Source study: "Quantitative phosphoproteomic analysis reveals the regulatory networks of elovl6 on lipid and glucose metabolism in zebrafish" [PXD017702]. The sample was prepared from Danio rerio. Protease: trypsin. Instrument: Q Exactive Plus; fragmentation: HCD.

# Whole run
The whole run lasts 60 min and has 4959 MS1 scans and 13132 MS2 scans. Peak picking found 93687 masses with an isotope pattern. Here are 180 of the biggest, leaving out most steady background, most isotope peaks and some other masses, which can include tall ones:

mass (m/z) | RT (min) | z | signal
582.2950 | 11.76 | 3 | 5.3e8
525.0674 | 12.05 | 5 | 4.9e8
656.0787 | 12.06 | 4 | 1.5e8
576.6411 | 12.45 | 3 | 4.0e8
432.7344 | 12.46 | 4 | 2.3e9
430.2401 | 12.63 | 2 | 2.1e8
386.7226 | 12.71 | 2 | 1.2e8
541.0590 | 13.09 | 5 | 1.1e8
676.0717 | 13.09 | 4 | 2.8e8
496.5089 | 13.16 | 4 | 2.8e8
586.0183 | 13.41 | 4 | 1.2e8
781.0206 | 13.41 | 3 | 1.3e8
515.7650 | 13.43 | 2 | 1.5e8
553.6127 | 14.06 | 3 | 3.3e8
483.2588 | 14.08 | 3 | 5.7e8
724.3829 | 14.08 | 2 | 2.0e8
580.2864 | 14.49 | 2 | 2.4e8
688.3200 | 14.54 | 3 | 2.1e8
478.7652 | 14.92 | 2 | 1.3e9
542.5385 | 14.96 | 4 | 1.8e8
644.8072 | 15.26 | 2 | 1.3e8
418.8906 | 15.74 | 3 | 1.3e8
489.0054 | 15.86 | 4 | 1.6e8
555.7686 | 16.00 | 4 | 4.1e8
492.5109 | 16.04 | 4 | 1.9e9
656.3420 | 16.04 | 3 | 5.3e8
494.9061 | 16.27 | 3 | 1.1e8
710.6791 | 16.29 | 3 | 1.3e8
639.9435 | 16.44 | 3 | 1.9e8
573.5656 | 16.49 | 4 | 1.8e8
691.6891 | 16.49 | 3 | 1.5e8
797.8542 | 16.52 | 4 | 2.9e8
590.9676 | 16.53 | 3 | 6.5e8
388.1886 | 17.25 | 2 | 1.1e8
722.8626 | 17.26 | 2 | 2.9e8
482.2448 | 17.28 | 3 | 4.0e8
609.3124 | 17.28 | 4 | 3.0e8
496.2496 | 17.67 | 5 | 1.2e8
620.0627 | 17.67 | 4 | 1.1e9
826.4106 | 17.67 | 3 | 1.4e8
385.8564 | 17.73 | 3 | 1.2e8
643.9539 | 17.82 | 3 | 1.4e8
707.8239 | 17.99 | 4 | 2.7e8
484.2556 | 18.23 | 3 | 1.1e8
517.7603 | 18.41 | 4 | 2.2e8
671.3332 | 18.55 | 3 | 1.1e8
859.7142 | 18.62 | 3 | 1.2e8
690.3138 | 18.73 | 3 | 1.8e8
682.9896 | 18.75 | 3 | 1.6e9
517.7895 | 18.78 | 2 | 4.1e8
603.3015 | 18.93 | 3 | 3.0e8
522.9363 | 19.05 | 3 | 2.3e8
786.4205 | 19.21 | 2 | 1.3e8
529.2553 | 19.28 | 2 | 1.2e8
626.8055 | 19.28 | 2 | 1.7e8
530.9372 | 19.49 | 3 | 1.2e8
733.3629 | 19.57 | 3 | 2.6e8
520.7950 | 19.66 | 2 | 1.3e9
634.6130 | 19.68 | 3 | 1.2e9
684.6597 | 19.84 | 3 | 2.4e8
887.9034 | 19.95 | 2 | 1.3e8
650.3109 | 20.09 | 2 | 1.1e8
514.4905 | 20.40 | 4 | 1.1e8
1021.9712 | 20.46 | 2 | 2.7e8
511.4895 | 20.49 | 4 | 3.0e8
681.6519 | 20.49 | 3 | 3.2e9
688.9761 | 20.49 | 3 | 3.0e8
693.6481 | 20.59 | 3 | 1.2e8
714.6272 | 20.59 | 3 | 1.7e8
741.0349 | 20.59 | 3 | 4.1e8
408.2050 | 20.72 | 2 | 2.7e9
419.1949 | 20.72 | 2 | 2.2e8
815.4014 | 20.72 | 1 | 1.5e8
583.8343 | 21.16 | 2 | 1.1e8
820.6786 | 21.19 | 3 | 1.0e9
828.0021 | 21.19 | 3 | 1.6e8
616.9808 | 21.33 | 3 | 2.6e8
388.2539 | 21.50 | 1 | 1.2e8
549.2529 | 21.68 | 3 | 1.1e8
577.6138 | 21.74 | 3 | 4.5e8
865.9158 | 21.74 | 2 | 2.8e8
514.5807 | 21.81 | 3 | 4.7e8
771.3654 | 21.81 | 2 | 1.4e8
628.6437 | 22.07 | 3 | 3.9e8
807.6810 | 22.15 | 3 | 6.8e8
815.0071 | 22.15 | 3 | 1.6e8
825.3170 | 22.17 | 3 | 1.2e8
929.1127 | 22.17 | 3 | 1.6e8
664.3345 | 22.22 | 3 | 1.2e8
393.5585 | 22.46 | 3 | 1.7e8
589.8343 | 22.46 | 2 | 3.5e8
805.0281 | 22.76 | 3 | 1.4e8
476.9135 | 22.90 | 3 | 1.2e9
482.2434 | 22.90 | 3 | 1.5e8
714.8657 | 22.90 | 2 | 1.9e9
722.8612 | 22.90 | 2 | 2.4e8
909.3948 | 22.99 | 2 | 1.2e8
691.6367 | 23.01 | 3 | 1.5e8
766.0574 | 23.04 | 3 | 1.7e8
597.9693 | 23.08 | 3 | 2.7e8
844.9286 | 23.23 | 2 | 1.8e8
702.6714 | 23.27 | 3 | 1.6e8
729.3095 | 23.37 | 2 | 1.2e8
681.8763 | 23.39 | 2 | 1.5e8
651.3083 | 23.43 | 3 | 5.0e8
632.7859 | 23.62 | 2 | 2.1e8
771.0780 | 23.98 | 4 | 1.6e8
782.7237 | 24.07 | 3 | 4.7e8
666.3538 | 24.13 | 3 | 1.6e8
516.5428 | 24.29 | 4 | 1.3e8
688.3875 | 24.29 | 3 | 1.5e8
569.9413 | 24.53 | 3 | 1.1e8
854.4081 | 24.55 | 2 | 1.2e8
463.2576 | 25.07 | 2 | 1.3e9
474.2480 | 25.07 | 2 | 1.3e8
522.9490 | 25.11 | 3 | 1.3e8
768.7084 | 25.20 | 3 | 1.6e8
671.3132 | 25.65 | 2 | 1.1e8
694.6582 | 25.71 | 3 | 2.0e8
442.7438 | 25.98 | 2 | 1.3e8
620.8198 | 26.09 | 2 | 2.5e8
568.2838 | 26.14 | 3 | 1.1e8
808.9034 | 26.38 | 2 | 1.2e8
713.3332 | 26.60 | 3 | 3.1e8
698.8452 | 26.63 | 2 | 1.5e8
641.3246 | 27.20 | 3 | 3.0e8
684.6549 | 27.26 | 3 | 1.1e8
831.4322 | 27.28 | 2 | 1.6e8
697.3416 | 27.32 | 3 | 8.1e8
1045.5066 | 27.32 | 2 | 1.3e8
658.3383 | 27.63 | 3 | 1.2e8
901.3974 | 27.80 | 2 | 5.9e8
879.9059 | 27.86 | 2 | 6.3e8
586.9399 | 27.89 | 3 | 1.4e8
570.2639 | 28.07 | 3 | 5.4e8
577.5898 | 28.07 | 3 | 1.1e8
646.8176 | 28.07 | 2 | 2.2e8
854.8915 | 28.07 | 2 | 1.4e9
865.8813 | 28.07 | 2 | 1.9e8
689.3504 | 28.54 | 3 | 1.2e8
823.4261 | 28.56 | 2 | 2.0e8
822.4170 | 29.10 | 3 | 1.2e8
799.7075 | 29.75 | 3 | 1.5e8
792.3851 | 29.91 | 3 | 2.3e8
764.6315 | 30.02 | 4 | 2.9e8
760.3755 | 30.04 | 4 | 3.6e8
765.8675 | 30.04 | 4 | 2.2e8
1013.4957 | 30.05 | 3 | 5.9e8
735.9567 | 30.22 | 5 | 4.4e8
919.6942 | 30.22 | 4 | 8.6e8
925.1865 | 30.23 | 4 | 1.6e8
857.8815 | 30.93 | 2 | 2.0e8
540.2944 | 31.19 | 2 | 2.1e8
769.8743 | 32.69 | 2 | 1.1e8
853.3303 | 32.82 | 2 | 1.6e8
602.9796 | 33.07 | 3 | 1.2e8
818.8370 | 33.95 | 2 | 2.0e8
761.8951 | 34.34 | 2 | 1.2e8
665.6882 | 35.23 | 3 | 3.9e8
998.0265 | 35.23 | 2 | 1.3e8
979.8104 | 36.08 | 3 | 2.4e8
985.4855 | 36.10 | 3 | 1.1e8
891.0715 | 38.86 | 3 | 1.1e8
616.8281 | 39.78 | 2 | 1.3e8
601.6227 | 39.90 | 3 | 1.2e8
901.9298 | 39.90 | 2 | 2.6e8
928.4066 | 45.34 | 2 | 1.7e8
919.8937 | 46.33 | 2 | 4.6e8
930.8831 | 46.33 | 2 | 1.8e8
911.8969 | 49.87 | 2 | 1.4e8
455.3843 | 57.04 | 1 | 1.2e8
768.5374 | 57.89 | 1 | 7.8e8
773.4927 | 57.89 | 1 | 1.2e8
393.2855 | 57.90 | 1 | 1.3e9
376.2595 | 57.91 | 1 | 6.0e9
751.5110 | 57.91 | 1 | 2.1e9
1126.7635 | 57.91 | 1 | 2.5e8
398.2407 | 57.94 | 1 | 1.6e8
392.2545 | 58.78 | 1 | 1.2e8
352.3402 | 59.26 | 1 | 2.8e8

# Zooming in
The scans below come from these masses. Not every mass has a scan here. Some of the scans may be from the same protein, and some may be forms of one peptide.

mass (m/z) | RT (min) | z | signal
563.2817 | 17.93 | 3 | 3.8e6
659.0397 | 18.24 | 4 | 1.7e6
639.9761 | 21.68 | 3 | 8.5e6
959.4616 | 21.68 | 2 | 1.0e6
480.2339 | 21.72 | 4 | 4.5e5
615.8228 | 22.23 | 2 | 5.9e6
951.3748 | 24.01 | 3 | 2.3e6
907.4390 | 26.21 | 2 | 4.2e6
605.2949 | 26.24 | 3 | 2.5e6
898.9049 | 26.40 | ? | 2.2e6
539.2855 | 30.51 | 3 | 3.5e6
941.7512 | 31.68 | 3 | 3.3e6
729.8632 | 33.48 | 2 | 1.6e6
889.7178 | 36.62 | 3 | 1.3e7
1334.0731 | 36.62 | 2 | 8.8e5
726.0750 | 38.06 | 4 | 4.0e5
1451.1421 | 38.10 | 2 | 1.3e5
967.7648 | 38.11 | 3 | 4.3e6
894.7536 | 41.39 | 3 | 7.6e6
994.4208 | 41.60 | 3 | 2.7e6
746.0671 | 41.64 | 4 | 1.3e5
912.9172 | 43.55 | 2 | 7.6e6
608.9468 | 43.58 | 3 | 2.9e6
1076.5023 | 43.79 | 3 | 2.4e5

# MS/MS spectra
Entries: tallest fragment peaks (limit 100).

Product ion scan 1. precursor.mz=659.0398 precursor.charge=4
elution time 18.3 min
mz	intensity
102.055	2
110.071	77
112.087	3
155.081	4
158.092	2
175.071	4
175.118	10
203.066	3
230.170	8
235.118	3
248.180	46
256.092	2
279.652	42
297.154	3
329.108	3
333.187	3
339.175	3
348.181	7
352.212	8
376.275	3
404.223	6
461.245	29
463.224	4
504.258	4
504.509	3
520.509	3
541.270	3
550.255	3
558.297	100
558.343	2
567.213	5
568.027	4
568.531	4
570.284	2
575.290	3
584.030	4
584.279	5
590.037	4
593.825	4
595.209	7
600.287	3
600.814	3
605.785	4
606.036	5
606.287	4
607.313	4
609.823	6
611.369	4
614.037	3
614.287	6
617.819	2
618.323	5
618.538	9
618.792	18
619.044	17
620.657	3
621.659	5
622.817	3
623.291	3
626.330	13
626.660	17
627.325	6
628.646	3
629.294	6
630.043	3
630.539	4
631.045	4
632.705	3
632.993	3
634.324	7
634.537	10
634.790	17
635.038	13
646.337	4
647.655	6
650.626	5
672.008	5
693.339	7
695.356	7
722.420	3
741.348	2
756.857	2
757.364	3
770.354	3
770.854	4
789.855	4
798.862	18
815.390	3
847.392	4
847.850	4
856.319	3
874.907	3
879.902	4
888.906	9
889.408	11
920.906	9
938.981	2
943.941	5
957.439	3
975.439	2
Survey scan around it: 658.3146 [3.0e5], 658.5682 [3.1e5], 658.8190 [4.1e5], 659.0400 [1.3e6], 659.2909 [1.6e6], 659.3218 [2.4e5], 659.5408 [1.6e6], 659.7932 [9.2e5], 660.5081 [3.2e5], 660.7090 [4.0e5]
Peak assignments: 175.118 is y1+ +R; 333.187 is y3+ +AS; 404.223 is y4+ +A; 461.245 is y5+ +G; 558.297 is y6+ +P; 279.652 is y6++; 695.356 is y7+ +H; 348.181 is y7++; 847.850 is b16++; 158.092 is y1-NH3+; 541.270 is y6-NH3+; 339.175 is y7-H2O++; 770.354 is b15-H3PO4++; 798.862 is b16-H3PO4++; 847.392 is b17-H3PO4++; 920.906 is b18-H3PO4++; 155.081 is internal GP; 235.118 is internal HP; 297.154 is internal PGAA; 102.055 is E immonium; 110.071 is H immonium; 112.087 is R-NH3 immonium; 230.170 is intact tag; 770.854 is b15-H3PO4++ iso1
Proposed sequence: [TMT6plex]-DSGSEHGGFAT[Phospho]GPGAGPM[Oxidation]HPGAASR, probability 0.45; else [TMT6plex]-DSGS[Phospho]EHGGFATGPGAGPM[Oxidation]HPGAASR, probability 0.25; else [TMT6plex]-DS[Phospho]GSEHGGFATGPGAGPM[Oxidation]HPGAASR, probability 0.15

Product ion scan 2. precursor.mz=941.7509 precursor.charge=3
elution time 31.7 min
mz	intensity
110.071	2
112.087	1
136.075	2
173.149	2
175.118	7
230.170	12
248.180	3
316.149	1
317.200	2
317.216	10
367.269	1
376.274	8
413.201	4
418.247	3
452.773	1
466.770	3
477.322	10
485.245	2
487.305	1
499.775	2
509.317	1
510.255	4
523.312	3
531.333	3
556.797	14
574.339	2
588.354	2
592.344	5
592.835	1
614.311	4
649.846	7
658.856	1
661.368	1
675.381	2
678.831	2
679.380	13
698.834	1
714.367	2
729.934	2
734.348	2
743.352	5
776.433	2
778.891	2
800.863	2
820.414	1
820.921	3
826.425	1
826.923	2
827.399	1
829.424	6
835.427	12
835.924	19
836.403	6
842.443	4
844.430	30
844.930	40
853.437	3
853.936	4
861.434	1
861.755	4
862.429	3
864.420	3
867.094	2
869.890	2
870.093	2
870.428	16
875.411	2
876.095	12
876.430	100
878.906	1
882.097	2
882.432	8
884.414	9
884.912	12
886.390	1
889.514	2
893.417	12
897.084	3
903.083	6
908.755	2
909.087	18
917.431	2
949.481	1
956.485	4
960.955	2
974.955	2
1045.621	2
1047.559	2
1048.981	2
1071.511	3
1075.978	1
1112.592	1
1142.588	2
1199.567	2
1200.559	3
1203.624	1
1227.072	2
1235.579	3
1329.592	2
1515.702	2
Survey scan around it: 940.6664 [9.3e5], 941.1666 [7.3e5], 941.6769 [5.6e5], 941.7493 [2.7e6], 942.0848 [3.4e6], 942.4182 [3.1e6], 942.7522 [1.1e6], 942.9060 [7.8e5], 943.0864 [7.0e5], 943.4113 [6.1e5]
Peak assignments: 376.274 is y1+ +K[TMT6plex]; 477.322 is y2+ +T; 592.344 is y3+ +D; 679.380 is y4+ +S; 842.443 is y5+ +Y; 956.485 is y6+ +N; 1071.511 is y7+ +D; 1200.559 is y8+ +E; 1329.592 is y9+ +E; 466.770 is b7++; 1045.621 is b8+ +L; 523.312 is b8++; 574.339 is y3-H2O+; 661.368 is y4-H2O+; 698.834 is b11-H3PO4++; 909.087 is precursor-H3PO4+++; 112.087 is R-NH3 immonium; 136.075 is Y immonium; 230.170 is intact tag
Proposed sequence: [TMT6plex]-RSTLGSTLS[Phospho]S[Phospho]DEEDNYSDTK[TMT6plex], probability 0.90

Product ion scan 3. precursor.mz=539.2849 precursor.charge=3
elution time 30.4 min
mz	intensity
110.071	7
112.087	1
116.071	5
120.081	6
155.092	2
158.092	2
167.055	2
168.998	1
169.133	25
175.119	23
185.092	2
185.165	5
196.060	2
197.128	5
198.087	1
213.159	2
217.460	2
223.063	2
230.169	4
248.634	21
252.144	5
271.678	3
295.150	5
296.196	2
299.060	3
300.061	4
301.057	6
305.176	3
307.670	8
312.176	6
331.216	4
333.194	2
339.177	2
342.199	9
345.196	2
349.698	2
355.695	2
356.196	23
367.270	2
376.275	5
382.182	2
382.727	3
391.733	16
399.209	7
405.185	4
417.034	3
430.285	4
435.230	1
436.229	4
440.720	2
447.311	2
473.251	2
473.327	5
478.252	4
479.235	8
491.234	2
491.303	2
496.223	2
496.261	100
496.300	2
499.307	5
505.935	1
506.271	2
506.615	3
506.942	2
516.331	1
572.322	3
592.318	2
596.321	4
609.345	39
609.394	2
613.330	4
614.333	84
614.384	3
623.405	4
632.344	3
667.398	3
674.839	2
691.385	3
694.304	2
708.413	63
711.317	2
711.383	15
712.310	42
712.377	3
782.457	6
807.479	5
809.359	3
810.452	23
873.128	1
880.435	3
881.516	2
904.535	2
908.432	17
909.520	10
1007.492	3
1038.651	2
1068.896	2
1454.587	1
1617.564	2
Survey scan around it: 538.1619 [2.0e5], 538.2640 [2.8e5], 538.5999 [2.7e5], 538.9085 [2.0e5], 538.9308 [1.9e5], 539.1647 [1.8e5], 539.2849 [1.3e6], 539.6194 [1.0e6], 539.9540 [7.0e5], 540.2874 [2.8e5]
Peak assignments: 175.119 is y1+ +R; 312.176 is y2+ +H; 399.209 is y3+ +S; 496.261 is y4+ +P; 248.634 is y4++; 609.345 is y5+ +L; 305.176 is y5++; 708.413 is y6+ +V; 807.479 is y7+ +V; 904.535 is y8+ +P; 331.216 is b1+ +[TMT6plex]-T; 430.285 is b2+ +V; 712.310 is b4+ +S[Phospho]D; 809.359 is b5+ +P; 908.432 is b6+ +V; 1007.492 is b7+ +V; 158.092 is y1-NH3+; 295.150 is y2-NH3+; 382.182 is y3-NH3+; 478.252 is y4-H2O+; 479.235 is y4-NH3+; 592.318 is y5-NH3+; 691.385 is y6-NH3+; 499.307 is b3-H3PO4+; 614.333 is b4-H3PO4+; 694.304 is b4-H2O+; 711.383 is b5-H3PO4+; 810.452 is b6-H3PO4+; 909.520 is b7-H3PO4+; 880.435 is a6+; 169.133 is internal PV-CO; 185.092 is internal PS; 185.165 is internal VL-CO; 197.128 is internal PV; 213.159 is internal VL; 296.196 is internal PVV; 110.071 is H immonium; 112.087 is R-NH3 immonium; 230.169 is intact tag
Proposed sequence: [TMT6plex]-TVS[Phospho]DPVVLPSHR, probability 0.99

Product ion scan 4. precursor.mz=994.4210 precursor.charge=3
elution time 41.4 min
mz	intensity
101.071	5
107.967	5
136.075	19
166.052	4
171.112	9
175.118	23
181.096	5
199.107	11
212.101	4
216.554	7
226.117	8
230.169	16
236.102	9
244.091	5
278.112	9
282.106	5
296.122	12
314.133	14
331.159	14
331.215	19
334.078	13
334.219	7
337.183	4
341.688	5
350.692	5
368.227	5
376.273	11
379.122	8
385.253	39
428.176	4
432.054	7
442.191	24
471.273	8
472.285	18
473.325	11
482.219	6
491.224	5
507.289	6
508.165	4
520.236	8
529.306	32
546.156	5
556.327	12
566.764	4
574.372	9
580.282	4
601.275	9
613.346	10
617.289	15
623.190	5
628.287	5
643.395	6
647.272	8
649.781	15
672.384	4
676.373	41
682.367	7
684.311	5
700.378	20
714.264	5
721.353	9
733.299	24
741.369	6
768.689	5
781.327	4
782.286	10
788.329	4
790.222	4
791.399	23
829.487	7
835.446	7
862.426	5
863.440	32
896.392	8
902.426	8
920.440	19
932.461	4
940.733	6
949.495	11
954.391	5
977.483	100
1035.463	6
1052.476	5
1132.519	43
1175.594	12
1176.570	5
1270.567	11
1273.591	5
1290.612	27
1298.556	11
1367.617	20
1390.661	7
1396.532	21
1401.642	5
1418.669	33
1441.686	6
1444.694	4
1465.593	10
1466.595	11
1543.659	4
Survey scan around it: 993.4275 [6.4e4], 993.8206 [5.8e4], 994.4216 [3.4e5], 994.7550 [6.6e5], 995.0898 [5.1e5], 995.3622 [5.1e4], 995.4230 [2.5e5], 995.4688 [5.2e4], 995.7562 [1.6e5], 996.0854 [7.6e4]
Peak assignments: 175.118 is y1+ +R; 385.253 is y3+ +PL; 472.285 is y4+ +S; 529.306 is y5+ +G; 676.373 is y6+ +F; 791.399 is y7+ +D; 920.440 is y8+ +E; 1035.463 is y9+ +D; 1132.519 is y10+ +P; 566.764 is y10++; 782.286 is y13++ +PS[Phospho]S[Phospho]; 331.215 is b1+ +[TMT6plex]-T; 556.327 is b3+ +PQ; 613.346 is b4+ +G; 700.378 is b5+ +S; 863.440 is b6+ +Y; 977.483 is b7+ +N; 1290.612 is b10+ +PTD; 1418.669 is b11+ +Q; 368.227 is y3-NH3+; 902.426 is y8-H2O+; 601.275 is y11-H3PO4++; 1465.593 is y13-H3PO4+; 733.299 is y13-H3PO4++; 682.367 is b5-H2O+; 1273.591 is b10-NH3+; 1401.642 is b11-NH3+; 672.384 is a5+; 835.446 is a6+; 171.112 is internal PT-CO; 181.096 is internal PT-H2O; 199.107 is internal PT; 212.101 is internal NP; 226.117 is internal PQ; 244.091 is internal DQ; 278.112 is internal YN; 296.122 is internal PTD-H2O; 314.133 is internal PTD; 428.176 is internal NPTD; 432.054 is internal PS[Phospho]S[Phospho]; 442.191 is internal PTDQ; 647.272 is internal PQGSYN; 101.071 is Q immonium; 136.075 is Y immonium; 230.169 is intact tag; 1466.595 is y13-H3PO4+ iso1
Proposed sequence: [TMT6plex]-TPQGSYNPTDQPS[Phospho]S[Phospho]PDEDFGSPLR, probability 0.99

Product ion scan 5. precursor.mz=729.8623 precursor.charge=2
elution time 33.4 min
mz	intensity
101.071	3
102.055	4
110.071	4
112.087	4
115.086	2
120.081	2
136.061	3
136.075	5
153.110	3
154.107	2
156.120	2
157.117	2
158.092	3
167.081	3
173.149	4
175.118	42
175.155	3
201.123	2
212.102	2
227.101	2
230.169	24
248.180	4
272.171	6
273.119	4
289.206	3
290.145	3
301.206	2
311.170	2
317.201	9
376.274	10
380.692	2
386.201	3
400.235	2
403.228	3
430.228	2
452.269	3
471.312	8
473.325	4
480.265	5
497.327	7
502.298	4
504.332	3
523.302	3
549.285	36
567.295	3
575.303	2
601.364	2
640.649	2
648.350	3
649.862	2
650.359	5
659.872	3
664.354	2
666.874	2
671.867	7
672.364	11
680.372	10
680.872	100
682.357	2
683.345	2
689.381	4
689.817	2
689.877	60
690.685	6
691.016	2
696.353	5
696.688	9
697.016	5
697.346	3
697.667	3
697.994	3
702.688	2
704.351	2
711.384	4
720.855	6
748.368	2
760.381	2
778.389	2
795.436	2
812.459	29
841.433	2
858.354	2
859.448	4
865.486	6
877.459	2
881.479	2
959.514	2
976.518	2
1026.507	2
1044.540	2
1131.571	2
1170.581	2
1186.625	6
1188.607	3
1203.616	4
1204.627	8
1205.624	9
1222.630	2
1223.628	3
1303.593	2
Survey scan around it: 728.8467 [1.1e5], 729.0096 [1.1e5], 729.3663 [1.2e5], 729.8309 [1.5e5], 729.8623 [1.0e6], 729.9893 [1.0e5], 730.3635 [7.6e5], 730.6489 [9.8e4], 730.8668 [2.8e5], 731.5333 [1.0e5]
Peak assignments: 175.118 is y1+ +R; 290.145 is y2+ +D; 403.228 is y3+ +L; 502.298 is y4+ +V; 601.364 is y5+ +V; 812.459 is y7+ +PN; 317.201 is b1+ +[TMT6plex]-S; 480.265 is b2+ +Y; 858.354 is b5+ +S[Phospho]PN; 158.092 is y1-NH3+; 273.119 is y2-NH3+; 386.201 is y3-NH3+; 795.436 is y7-NH3+; 881.479 is y8-H3PO4+; 1044.540 is y9-H3PO4+; 549.285 is b3-H3PO4+; 760.381 is b5-H3PO4+; 859.448 is b6-H3PO4+; 1186.625 is b9-H3PO4+; 289.206 is a1+; 452.269 is a2+; 680.872 is precursor-H3PO4++; 720.855 is precursor-H2O++; 212.102 is internal PN; 311.170 is internal PNV; 112.087 is R-NH3 immonium; 136.075 is Y immonium; 230.169 is intact tag
Proposed sequence: [TMT6plex]-SYS[Phospho]PNVVLDR, probability 0.99

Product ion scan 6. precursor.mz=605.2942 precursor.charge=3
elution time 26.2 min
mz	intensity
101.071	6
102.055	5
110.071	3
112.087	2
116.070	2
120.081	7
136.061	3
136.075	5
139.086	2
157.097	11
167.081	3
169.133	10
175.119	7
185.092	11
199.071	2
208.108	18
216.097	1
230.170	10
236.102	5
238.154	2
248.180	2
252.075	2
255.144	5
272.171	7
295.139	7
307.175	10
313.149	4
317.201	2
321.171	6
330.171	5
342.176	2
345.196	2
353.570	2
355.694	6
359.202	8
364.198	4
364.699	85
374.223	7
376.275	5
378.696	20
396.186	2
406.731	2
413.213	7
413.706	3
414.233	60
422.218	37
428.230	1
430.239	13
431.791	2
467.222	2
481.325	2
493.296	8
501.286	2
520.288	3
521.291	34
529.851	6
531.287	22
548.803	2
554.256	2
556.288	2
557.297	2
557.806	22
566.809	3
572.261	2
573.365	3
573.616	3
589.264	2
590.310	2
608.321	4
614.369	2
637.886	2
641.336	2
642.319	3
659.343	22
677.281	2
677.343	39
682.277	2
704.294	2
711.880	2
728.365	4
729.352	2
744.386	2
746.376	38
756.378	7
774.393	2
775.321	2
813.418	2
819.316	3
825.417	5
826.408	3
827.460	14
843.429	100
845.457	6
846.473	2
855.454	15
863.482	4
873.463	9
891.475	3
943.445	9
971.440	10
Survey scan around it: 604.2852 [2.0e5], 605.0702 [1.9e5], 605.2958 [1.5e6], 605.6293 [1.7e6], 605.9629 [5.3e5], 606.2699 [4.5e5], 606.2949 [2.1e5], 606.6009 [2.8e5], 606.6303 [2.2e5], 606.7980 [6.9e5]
Peak assignments: 175.119 is y1+ +R; 272.171 is y2+ +P; 359.202 is y3+ +S; 430.239 is y4+ +A; 531.287 is y5+ +T; 659.343 is y6+ +Q; 746.376 is y7+ +S; 843.429 is y8+ +P; 422.218 is y8++; 317.201 is b1+ +[TMT6plex]-S; 374.223 is b2+ +G; 521.291 is b3+ +F; 608.321 is b4+ +S; 775.321 is b5+ +S[Phospho]; 971.440 is b7+ +PV; 255.144 is y2-NH3+; 342.176 is y3-NH3+; 413.213 is y4-NH3+; 641.336 is y6-H2O+; 642.319 is y6-NH3+; 321.171 is y6-H2O++; 728.365 is y7-H2O+; 729.352 is y7-NH3+; 825.417 is y8-H2O+; 826.408 is y8-NH3+; 413.706 is y8-NH3++; 590.310 is b4-H2O+; 677.343 is b5-H3PO4+; 774.393 is b6-H3PO4+; 873.463 is b7-H3PO4+; 493.296 is a3+; 943.445 is a7+; 157.097 is internal PS-CO; 167.081 is internal PS-H2O; 185.092 is internal PS; 216.097 is internal SQ; 295.139 is internal PSQ-H2O; 313.149 is internal PSQ; 572.261 is internal PSQTAS; 101.071 is Q immonium; 112.087 is R-NH3 immonium; 120.081 is F immonium; 230.170 is intact tag
Proposed sequence: [TMT6plex]-SGFSS[Phospho]PVPSQTASPR, probability 0.98

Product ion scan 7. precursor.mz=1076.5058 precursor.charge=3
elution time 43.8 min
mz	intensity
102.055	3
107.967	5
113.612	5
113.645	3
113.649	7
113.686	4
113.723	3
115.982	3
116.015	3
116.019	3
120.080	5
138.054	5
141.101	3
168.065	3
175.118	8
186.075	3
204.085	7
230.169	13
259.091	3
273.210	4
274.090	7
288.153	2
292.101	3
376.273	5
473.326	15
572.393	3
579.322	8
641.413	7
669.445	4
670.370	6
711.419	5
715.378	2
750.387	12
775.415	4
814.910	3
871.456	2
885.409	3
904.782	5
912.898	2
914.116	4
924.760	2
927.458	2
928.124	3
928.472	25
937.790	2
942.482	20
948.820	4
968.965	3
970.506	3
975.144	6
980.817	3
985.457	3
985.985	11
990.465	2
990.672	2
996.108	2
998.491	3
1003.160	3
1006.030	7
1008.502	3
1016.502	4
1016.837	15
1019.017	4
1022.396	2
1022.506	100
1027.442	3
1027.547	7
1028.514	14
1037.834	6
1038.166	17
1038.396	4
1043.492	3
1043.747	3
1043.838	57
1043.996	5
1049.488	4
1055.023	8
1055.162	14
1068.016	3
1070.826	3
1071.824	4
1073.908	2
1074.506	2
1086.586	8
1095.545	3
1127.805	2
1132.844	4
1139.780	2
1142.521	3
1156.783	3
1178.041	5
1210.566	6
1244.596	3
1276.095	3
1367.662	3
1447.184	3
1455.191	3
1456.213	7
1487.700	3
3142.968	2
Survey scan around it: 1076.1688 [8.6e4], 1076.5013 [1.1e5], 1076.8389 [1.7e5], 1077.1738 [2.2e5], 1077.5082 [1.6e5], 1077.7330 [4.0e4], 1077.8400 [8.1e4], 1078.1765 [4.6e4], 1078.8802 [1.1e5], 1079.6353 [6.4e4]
Peak assignments: 175.118 is y1+ +R; 579.322 is y5+; 1086.586 is y10+; 670.370 is y12++ +PR; 750.387 is y13++ +C[Carbamidomethyl]; 814.910 is y14++ +E; 871.456 is y15++ +L; 928.472 is y16++ +N; 985.985 is y17++ +D; 1043.492 is y18++ +D; 975.144 is y23+++; 775.415 is b4+; 1142.521 is y20-H3PO4++; 1178.041 is y21-H3PO4++; 711.419 is b4-CH4SO+; 1276.095 is b20-H3PO4++; 1043.838 is precursor-H3PO4+++; 1055.162 is precursor-CH4SO+++; 1070.826 is precursor-NH3+++; 102.055 is E immonium; 120.080 is F immonium; 230.169 is intact tag; 1043.996 is y18++ iso1
Proposed sequence: [Acetyl]-M[Oxidation]DIK[TMT6plex]AES[Phospho]DDNLEC[Carbamidomethyl]PRPAPIEVFASR, probability 0.90

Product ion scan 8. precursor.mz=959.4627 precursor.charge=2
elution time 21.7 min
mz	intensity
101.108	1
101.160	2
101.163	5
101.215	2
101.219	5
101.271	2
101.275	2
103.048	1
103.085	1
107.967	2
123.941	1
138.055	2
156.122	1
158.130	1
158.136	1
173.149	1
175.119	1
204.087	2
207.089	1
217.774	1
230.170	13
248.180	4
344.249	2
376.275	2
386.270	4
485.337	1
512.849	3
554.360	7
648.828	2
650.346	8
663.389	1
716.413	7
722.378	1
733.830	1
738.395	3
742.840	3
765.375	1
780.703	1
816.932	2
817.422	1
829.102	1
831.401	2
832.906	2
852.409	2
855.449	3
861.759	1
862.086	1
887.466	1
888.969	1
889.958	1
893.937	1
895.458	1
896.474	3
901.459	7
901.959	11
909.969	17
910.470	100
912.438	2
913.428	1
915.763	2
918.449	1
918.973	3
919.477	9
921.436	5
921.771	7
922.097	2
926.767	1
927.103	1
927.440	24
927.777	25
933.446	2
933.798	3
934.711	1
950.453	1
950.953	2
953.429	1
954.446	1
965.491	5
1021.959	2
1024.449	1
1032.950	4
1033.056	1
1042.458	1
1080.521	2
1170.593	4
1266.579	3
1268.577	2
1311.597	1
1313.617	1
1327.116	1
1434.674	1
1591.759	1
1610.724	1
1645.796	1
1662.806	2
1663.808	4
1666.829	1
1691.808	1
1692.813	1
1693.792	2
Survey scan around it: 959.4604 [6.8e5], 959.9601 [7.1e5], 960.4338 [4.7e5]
Peak assignments: 376.275 is y1+ +K[TMT6plex]; 650.346 is y3+ +NC[Carbamidomethyl]; 765.375 is y4+ +D; 852.409 is y5+ +S; 965.491 is y6+ +I; 1080.521 is y7+ +D; 1266.579 is y9+ +GE; 386.270 is b1+ +[TMT6plex]-R; 485.337 is b2+ +V; 953.429 is b6+; 1268.577 is b9+ +ISD; 1434.674 is y11-H3PO4+; 554.360 is b3-H3PO4+; 855.449 is b6-H3PO4+; 1170.593 is b9-H3PO4+; 910.470 is precursor-H3PO4++; 950.453 is precursor-H2O++; 950.953 is precursor-NH3++; 230.170 is intact tag
Proposed sequence: [TMT6plex]-RVS[Phospho]GEDISDNC[Carbamidomethyl]K[TMT6plex], probability 0.99

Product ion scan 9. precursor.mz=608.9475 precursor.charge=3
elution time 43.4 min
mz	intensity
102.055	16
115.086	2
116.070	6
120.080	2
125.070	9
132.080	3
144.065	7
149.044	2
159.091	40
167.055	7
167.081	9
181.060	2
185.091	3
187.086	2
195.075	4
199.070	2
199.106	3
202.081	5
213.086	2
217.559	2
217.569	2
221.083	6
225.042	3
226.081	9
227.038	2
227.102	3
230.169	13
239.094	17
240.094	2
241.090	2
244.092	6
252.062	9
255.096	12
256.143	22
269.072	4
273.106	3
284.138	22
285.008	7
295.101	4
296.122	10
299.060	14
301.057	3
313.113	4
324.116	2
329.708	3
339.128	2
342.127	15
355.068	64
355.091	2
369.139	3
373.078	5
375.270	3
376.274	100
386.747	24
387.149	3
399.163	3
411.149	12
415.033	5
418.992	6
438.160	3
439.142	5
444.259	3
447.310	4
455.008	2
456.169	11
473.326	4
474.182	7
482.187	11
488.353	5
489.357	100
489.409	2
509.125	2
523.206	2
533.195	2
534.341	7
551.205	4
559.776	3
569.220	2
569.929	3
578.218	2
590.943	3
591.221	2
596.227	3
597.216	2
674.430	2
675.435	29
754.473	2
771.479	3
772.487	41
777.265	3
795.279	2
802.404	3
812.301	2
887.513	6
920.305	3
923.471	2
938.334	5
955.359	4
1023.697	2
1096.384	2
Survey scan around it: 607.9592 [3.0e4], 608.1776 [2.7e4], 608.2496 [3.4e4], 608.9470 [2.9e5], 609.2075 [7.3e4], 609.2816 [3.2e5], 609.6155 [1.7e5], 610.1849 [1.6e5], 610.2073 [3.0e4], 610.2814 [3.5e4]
Peak assignments: 376.274 is y1+ +K[TMT6plex]; 489.357 is y2+ +L; 675.435 is y3+ +W; 772.487 is y4+ +P; 386.747 is y4++; 887.513 is y5+ +D; 444.259 is y5++; 144.065 is b1+ +[Acetyl]-T; 273.106 is b2+ +E; 387.149 is b3+ +N; 474.182 is b4+ +S; 329.708 is y3-NH3++; 754.473 is y4-H2O+; 255.096 is b2-H2O+; 369.139 is b3-H2O+; 456.169 is b4-H2O+; 920.305 is b8-H2O+; 955.359 is b9-H3PO4+; 116.070 is a1+; 185.091 is internal DP-CO; 199.106 is internal PE-CO; 202.081 is internal NS; 213.086 is internal DP; 226.081 is internal EN-H2O; 227.102 is internal PE; 244.092 is internal EN; 256.143 is internal PW-CO; 284.138 is internal PW; 324.116 is internal PED-H2O; 342.127 is internal PED; 399.163 is internal DPW; 509.125 is internal S[Phospho]PED; 102.055 is E immonium; 159.091 is W immonium; 230.169 is intact tag
Proposed sequence: [Acetyl]-TENSAS[Phospho]PEDPWLK[TMT6plex], probability 0.98

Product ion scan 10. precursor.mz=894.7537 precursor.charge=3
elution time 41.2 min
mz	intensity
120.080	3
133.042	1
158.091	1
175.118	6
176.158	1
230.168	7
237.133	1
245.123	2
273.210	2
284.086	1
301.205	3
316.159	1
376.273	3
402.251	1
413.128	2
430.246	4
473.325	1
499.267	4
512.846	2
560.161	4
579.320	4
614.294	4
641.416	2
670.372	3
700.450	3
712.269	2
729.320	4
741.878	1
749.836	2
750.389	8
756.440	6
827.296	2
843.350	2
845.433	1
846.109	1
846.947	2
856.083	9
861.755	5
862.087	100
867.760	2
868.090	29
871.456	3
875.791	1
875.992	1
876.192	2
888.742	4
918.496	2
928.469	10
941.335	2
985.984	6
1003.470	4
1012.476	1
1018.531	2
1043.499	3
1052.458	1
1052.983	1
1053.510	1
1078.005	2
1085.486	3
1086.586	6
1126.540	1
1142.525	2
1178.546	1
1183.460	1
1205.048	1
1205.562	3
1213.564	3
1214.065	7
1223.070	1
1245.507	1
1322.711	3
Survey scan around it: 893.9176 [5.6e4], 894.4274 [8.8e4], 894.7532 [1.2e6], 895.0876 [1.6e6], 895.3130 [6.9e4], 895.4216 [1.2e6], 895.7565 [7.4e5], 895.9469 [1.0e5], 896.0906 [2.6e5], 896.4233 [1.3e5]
Relative to scan 7, this peptide measures about 545.26 Da lighter. The peaks in common include that scan's y5+, y10+, y12++, y13++, y15++, y16++, y17++ and y18++.
Peak assignments: 175.118 is y1+ +R; 579.320 is y5+; 918.496 is y8+ +PIE; 1086.586 is y10+ +PA; 670.372 is y12++ +PR; 750.389 is y13++ +C[Carbamidomethyl]; 871.456 is y15++ +LE; 928.469 is y16++ +N; 985.984 is y17++ +D; 1043.499 is y18++ +D; 301.205 is b1+ +[TMT6plex]-A; 430.246 is b2+ +E; 712.269 is b4+ +S[Phospho]D; 827.296 is b5+ +D; 941.335 is b6+ +N; 1183.460 is b8+ +LE; 1052.458 is b16++; 158.091 is y1-NH3+; 245.123 is y2-NH3+; 316.159 is y3-NH3+; 1322.711 is y12-NH3+; 741.878 is y13-NH3++; 1078.005 is y19-H3PO4++; 1142.525 is y20-H3PO4++; 499.267 is b3-H3PO4+; 614.294 is b4-H3PO4+; 729.320 is b5-H3PO4+; 1085.486 is b8-H3PO4+; 1245.507 is b9-H3PO4+; 749.836 is b11-H3PO4++; 1003.470 is b16-H3PO4++; 1126.540 is b18-H3PO4++; 1205.562 is b20-H3PO4++; 273.210 is a1+; 402.251 is a2+; 862.087 is precursor-H3PO4+++; 888.742 is precursor-H2O+++; 120.080 is F immonium; 133.042 is C(cam) immonium; 230.168 is intact tag
Proposed sequence: [TMT6plex]-AES[Phospho]DDNLEC[Carbamidomethyl]PRPAPIEVFASR, probability 0.99

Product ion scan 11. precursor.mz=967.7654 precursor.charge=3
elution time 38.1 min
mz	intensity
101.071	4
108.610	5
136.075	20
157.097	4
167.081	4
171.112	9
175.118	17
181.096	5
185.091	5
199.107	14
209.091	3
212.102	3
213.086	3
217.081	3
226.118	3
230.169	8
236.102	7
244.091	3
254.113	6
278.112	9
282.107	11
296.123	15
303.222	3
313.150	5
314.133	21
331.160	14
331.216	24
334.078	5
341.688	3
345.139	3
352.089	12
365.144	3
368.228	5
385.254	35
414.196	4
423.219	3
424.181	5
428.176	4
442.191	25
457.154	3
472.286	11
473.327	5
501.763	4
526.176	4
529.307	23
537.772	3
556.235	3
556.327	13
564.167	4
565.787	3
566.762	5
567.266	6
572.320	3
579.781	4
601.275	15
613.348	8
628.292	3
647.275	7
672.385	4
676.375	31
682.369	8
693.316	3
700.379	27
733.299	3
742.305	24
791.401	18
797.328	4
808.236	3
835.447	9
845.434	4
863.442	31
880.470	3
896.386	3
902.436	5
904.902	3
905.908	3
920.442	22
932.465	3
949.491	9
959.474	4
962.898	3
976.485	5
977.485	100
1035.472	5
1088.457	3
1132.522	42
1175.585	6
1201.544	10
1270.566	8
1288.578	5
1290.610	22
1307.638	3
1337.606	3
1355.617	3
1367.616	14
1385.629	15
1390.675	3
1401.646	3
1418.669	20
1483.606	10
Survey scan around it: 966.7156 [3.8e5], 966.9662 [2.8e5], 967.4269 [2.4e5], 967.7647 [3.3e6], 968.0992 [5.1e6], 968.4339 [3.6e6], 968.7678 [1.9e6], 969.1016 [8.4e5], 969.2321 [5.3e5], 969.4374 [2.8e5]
Compared with scan 4, this peptide measures about 79.97 Da lighter. Recurring here: scan 4's y4+, y5+, y6+, y7+, y8+, y9+, y10+ and y10++. Shifted by that mass, divided by the ion's charge: scan 4's y13++ to 742.305.
Peak assignments: 175.118 is y1+ +R; 385.254 is y3+ +PL; 472.286 is y4+ +S; 529.307 is y5+ +G; 676.375 is y6+ +F; 791.401 is y7+ +D; 920.442 is y8+ +E; 1035.472 is y9+ +D; 1132.522 is y10+ +P; 566.762 is y10++; 1483.606 is y13+ +PSS[Phospho]; 742.305 is y13++; 962.898 is y17++; 331.216 is b1+ +[TMT6plex]-T; 556.327 is b3+ +PQ; 613.348 is b4+ +G; 700.379 is b5+ +S; 863.442 is b6+ +Y; 977.485 is b7+ +N; 1175.585 is b9+ +PT; 1290.610 is b10+ +D; 1418.669 is b11+ +Q; 368.228 is y3-NH3+; 902.436 is y8-H2O+; 1201.544 is y11-H3PO4+; 601.275 is y11-H3PO4++; 1288.578 is y12-H3PO4+; 1385.629 is y13-H3PO4+; 693.316 is y13-H3PO4++; 733.299 is y13-H2O++; 797.328 is y14-H2O++; 682.369 is b5-H2O+; 845.434 is b6-H2O+; 959.474 is b7-H2O+; 1401.646 is b11-NH3+; 303.222 is a1+; 672.385 is a5+; 835.447 is a6+; 949.491 is a7+; 1390.675 is a11+; 157.097 is internal PS-CO; 167.081 is internal PS-H2O; 171.112 is internal PT-CO; 181.096 is internal PT-H2O; 185.091 is internal PS; 199.107 is internal PT; 212.102 is internal NP; 213.086 is internal PD; 217.081 is internal TD; 226.118 is internal PQ; 244.091 is internal DQ; 278.112 is internal YN; 296.123 is internal PTD-H2O; 313.150 is internal NPT; 314.133 is internal PTD; 334.078 is internal PSS[Phospho]-H2O; 345.139 is internal TDQ; 352.089 is internal PSS[Phospho]; 365.144 is internal SYN; 428.176 is internal NPTD; 442.191 is internal PTDQ; 457.154 is internal PDED; 564.167 is internal PSS[Phospho]PD; 647.275 is internal PQGSYN; 101.071 is Q immonium; 136.075 is Y immonium; 230.169 is intact tag; 567.266 is y10++ iso1
Proposed sequence: [TMT6plex]-TPQGSYNPTDQPSS[Phospho]PDEDFGSPLR, probability 0.98

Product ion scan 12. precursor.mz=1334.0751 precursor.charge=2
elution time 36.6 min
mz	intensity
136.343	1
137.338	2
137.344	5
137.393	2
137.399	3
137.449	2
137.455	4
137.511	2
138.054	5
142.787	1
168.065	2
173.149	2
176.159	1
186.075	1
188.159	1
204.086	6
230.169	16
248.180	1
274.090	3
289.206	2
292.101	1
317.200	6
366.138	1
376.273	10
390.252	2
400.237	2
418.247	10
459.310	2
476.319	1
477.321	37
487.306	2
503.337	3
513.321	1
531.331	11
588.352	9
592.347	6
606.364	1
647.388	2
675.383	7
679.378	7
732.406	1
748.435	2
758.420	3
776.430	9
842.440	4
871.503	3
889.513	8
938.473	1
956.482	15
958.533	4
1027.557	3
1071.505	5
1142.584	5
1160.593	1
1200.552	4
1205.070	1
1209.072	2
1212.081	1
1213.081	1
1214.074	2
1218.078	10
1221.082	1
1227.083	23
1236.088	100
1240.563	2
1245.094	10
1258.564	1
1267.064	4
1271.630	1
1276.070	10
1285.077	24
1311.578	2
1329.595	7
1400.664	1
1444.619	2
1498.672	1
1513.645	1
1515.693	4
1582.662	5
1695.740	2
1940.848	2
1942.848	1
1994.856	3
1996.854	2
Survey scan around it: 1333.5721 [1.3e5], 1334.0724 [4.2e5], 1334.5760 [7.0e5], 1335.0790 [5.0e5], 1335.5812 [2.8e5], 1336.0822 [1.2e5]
Compared with scan 2, the neutral mass is about 156.10 Da lighter. Shared peaks include scan 2's y2+, y3+, y4+, y5+, y6+, y7+, y8+ and y9+. Moved by the same mass: that scan's b8+ to 889.513 (b7+ here).
Peak assignments: 376.273 is y1+ +K[TMT6plex]; 477.321 is y2+ +T; 592.347 is y3+ +D; 679.378 is y4+ +S; 842.440 is y5+ +Y; 956.482 is y6+ +N; 1071.505 is y7+ +D; 1200.552 is y8+ +E; 1329.595 is y9+ +E; 1444.619 is y10+ +D; 317.200 is b1+ +[TMT6plex]-S; 418.247 is b2+ +T; 531.331 is b3+ +L; 588.352 is b4+ +G; 675.383 is b5+ +S; 776.430 is b6+ +T; 889.513 is b7+ +L; 459.310 is y2-H2O+; 938.473 is y6-H2O+; 1311.578 is y9-H2O+; 1513.645 is y11-H3PO4+; 400.237 is b2-H2O+; 513.321 is b3-H2O+; 758.420 is b6-H2O+; 871.503 is b7-H2O+; 958.533 is b8-H3PO4+; 1240.563 is b10-H3PO4+; 289.206 is a1+; 390.252 is a2+; 503.337 is a3+; 647.388 is a5+; 748.435 is a6+; 1285.077 is precursor-H3PO4++; 230.169 is intact tag
Proposed sequence: [TMT6plex]-STLGSTLS[Phospho]S[Phospho]DEEDNYSDTK[TMT6plex], probability 0.99

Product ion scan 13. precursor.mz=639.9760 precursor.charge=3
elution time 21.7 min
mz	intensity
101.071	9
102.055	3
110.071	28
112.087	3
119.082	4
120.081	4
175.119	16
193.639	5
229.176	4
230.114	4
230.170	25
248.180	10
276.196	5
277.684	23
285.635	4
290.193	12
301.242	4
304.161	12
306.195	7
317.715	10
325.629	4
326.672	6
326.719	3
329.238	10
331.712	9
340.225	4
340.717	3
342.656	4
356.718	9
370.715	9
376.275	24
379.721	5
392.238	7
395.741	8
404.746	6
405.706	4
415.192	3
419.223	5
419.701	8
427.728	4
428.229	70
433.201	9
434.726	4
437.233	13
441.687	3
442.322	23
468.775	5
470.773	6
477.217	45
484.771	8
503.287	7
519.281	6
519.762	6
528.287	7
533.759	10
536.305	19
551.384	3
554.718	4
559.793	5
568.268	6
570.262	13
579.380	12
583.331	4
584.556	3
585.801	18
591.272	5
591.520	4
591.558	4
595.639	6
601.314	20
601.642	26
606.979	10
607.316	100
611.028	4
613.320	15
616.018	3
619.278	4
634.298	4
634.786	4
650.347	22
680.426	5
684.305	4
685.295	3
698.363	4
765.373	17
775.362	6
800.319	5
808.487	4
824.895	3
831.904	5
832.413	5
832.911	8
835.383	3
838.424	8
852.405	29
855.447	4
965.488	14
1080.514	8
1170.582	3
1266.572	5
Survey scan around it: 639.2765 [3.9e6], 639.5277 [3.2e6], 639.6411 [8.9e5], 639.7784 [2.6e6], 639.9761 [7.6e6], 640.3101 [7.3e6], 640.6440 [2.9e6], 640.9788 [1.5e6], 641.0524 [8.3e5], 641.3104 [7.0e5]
Same neutral mass as scan 8, at another charge and at about the same time. Shared peaks include that scan's y1+, y3+, y4+, y5+, y6+, y7+ and y9+.
Peak assignments: 376.275 is y1+ +K[TMT6plex]; 536.305 is y2+ +C[Carbamidomethyl]; 650.347 is y3+ +N; 765.373 is y4+ +D; 852.405 is y5+ +S; 965.488 is y6+ +I; 1080.514 is y7+ +D; 1266.572 is y9+ +GE; 193.639 is b1++ +[TMT6plex]-R; 326.672 is b3++ +VS[Phospho]; 419.701 is b5++ +GE; 477.217 is b6++ +D; 533.759 is b7++ +I; 634.786 is b9++ +SD; 519.281 is y2-NH3+; 835.383 is y5-NH3+; 277.684 is b3-H3PO4++; 306.195 is b4-H3PO4++; 370.715 is b5-H3PO4++; 855.447 is b6-H3PO4+; 428.229 is b6-H3PO4++; 484.771 is b7-H3PO4++; 528.287 is b8-H3PO4++; 568.268 is b8-H2O++; 1170.582 is b9-H3PO4+; 585.801 is b9-H3PO4++; 607.316 is precursor-H3PO4+++; 634.298 is precursor-NH3+++; 102.055 is E immonium; 112.087 is R-NH3 immonium; 230.170 is intact tag
Proposed sequence: [TMT6plex]-RVS[Phospho]GEDISDNC[Carbamidomethyl]K[TMT6plex], probability 0.99

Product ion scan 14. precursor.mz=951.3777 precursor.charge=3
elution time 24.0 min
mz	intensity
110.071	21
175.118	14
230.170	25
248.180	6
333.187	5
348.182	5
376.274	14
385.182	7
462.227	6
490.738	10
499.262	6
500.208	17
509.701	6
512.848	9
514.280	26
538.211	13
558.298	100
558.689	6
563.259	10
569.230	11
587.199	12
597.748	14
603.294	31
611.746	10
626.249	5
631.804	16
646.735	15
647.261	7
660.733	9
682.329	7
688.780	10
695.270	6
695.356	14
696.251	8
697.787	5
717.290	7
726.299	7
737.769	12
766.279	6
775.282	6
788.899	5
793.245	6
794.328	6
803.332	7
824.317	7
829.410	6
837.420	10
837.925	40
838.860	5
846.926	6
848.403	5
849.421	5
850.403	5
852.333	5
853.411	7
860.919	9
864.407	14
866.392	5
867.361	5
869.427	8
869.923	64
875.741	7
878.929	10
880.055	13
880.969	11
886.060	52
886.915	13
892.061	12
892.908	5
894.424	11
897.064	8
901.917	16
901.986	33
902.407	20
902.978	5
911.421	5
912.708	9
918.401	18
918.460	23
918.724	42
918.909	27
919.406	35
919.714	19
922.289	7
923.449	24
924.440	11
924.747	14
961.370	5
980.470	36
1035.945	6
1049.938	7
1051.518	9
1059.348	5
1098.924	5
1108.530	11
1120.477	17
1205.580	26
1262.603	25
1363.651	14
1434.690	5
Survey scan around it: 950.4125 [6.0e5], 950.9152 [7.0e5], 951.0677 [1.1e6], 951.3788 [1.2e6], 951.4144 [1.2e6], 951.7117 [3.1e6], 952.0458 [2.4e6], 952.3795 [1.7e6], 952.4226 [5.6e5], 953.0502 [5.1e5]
Peak assignments: 175.118 is y1+ +R; 333.187 is y3+ +AS; 558.298 is y6+ +PGA; 695.356 is y7+ +H; 348.182 is y7++; 923.449 is y9+ +PM; 462.227 is y9++; 980.470 is y10+ +G; 490.738 is y10++; 1108.530 is y12+ +GA; 1205.580 is y13+ +P; 603.294 is y13++; 1262.603 is y14+ +G; 631.804 is y14++; 1363.651 is y15+ +T; 682.329 is y15++; 1434.690 is y16+ +A; 848.403 is y19++ +GGF; 385.182 is b3+ +[Acetyl]-ADR; 500.208 is b4+ +D; 569.230 is b5-H3PO4+; 626.249 is b6-H3PO4+; 793.245 is b7-H3PO4+; 922.289 is b8-H3PO4+; 1059.348 is b9-H3PO4+; 558.689 is b10-H3PO4++; 587.199 is b11-H3PO4++; 660.733 is b12-H3PO4++; 696.251 is b13-H3PO4++; 775.282 is b15-H3PO4++; 1098.924 is b22-H3PO4++; 918.724 is precursor-H3PO4+++; 110.071 is H immonium
Proposed sequence: [Acetyl]-ADRDS[Phospho]GS[Phospho]EHGGFATGPGAGPMHPGAASR, probability 0.99

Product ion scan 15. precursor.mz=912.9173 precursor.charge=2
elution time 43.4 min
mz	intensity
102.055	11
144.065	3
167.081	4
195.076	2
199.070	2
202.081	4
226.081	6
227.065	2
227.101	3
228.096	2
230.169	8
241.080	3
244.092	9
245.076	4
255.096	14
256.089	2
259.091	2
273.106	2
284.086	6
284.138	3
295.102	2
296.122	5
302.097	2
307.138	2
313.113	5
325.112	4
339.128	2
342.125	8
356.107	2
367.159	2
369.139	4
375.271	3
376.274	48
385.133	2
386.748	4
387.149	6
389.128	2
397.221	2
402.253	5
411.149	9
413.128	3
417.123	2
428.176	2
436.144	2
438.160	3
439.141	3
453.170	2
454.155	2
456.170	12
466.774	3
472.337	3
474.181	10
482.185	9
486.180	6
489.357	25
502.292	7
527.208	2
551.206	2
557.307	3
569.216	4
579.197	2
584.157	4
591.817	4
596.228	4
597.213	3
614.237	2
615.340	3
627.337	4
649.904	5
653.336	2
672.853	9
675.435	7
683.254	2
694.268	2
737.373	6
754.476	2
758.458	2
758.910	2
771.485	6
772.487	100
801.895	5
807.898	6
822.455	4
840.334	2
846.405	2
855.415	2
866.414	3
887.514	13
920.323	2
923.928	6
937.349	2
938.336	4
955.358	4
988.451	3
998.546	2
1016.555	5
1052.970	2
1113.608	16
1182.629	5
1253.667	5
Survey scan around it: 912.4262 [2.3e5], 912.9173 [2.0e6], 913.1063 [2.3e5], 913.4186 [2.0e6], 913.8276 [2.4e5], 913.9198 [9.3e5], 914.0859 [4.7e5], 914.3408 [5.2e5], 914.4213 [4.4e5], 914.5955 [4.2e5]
Same neutral mass as scan 9, at another charge and at about the same time. Recurring here: scan 9's b2+, b3+, b4+, y1+, y2+, y3+, y4+ and y5+.
Peak assignments: 376.274 is y1+ +K[TMT6plex]; 489.357 is y2+ +L; 675.435 is y3+ +W; 772.487 is y4+ +P; 887.514 is y5+ +D; 1016.555 is y6+ +E; 1113.608 is y7+ +P; 557.307 is y7++; 144.065 is b1+ +[Acetyl]-T; 273.106 is b2+ +E; 387.149 is b3+ +N; 474.181 is b4+ +S; 754.476 is y4-H2O+; 998.546 is y6-H2O+; 1182.629 is y8-H3PO4+; 591.817 is y8-H3PO4++; 1253.667 is y9-H3PO4+; 627.337 is y9-H3PO4++; 255.096 is b2-H2O+; 369.139 is b3-H2O+; 456.170 is b4-H2O+; 527.208 is b5-H2O+; 614.237 is b6-H3PO4+; 840.334 is b8-H3PO4+; 955.358 is b9-H3PO4+; 202.081 is internal NS; 226.081 is internal EN-H2O; 227.065 is internal ED-H2O; 227.101 is internal PE; 244.092 is internal EN; 245.076 is internal ED; 284.138 is internal PW; 342.125 is internal PED; 397.221 is internal PWL; 102.055 is E immonium; 230.169 is intact tag
Proposed sequence: [Acetyl]-TENSAS[Phospho]PEDPWLK[TMT6plex], probability 0.99

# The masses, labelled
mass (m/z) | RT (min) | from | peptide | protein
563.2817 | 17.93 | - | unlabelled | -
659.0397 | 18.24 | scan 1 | [TMT6plex]-DSGSEHGGFAT[Phospho]GPGAGPM[Oxidation]HPGAASR (site uncertain) | purab
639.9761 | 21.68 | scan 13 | [TMT6plex]-RVS[Phospho]GEDISDNC[Carbamidomethyl]K[TMT6plex] | card9
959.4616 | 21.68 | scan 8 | [TMT6plex]-RVS[Phospho]GEDISDNC[Carbamidomethyl]K[TMT6plex] | card9
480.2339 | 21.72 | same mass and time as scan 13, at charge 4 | [TMT6plex]-RVS[Phospho]GEDISDNC[Carbamidomethyl]K[TMT6plex] | card9
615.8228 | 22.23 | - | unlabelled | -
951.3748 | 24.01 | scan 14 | [Acetyl]-ADRDS[Phospho]GS[Phospho]EHGGFATGPGAGPMHPGAASR | purab
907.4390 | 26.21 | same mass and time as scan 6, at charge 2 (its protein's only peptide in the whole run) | [TMT6plex]-SGFSS[Phospho]PVPSQTASPR | nfia (rests on one peptide)
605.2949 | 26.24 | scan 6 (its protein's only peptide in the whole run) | [TMT6plex]-SGFSS[Phospho]PVPSQTASPR | nfia (rests on one peptide)
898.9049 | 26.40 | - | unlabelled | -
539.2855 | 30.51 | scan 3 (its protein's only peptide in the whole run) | [TMT6plex]-TVS[Phospho]DPVVLPSHR | mdm4 (rests on one peptide)
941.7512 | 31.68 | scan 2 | [TMT6plex]-RSTLGSTLS[Phospho]S[Phospho]DEEDNYSDTK[TMT6plex] | cgn
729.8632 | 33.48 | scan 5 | [TMT6plex]-SYS[Phospho]PNVVLDR | card9
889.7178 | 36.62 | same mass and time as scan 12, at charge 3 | [TMT6plex]-STLGSTLS[Phospho]S[Phospho]DEEDNYSDTK[TMT6plex] | cgn
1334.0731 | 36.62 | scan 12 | [TMT6plex]-STLGSTLS[Phospho]S[Phospho]DEEDNYSDTK[TMT6plex] | cgn
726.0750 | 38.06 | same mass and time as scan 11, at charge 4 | [TMT6plex]-TPQGSYNPTDQPSS[Phospho]PDEDFGSPLR | cgn
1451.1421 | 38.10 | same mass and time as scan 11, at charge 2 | [TMT6plex]-TPQGSYNPTDQPSS[Phospho]PDEDFGSPLR | cgn
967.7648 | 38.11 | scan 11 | [TMT6plex]-TPQGSYNPTDQPSS[Phospho]PDEDFGSPLR | cgn
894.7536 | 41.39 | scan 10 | [TMT6plex]-AES[Phospho]DDNLEC[Carbamidomethyl]PRPAPIEVFASR | asic1b
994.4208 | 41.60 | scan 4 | [TMT6plex]-TPQGSYNPTDQPS[Phospho]S[Phospho]PDEDFGSPLR | cgn
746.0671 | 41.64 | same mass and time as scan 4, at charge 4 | [TMT6plex]-TPQGSYNPTDQPS[Phospho]S[Phospho]PDEDFGSPLR | cgn
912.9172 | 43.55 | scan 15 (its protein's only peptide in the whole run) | [Acetyl]-TENSAS[Phospho]PEDPWLK[TMT6plex] | mlx (rests on one peptide)
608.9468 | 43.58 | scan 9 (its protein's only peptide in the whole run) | [Acetyl]-TENSAS[Phospho]PEDPWLK[TMT6plex] | mlx (rests on one peptide)
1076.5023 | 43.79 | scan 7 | [Acetyl]-M[Oxidation]DIK[TMT6plex]AES[Phospho]DDNLEC[Carbamidomethyl]PRPAPIEVFASR | asic1b

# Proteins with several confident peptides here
- Scans 1 and 14: 2 peptides of Purine-rich element-binding protein Ab (purab, A0A0R4I9N0). These scans cover residues 2-29 of its 279 residues.
- Scans 2, 4, 11 and 12: 3 peptides of Cingulin (cgn, Q1L8T5). These scans cover residues 116-139 and 1126-1145 of its 1161 residues.
- Scans 5, 8 and 13: 2 peptides of Caspase recruitment domain-containing protein 9 isoform X1 (card9, A0A8M3ASN6). These scans cover residues 516-527 and 538-547 of its 577 residues.
- Scans 7 and 10: 2 peptides of Acid-sensing ion channel 1B isoform X2 (asic1b, A0A8M2B8J9). These scans cover residues 1-25 of its 523 residues.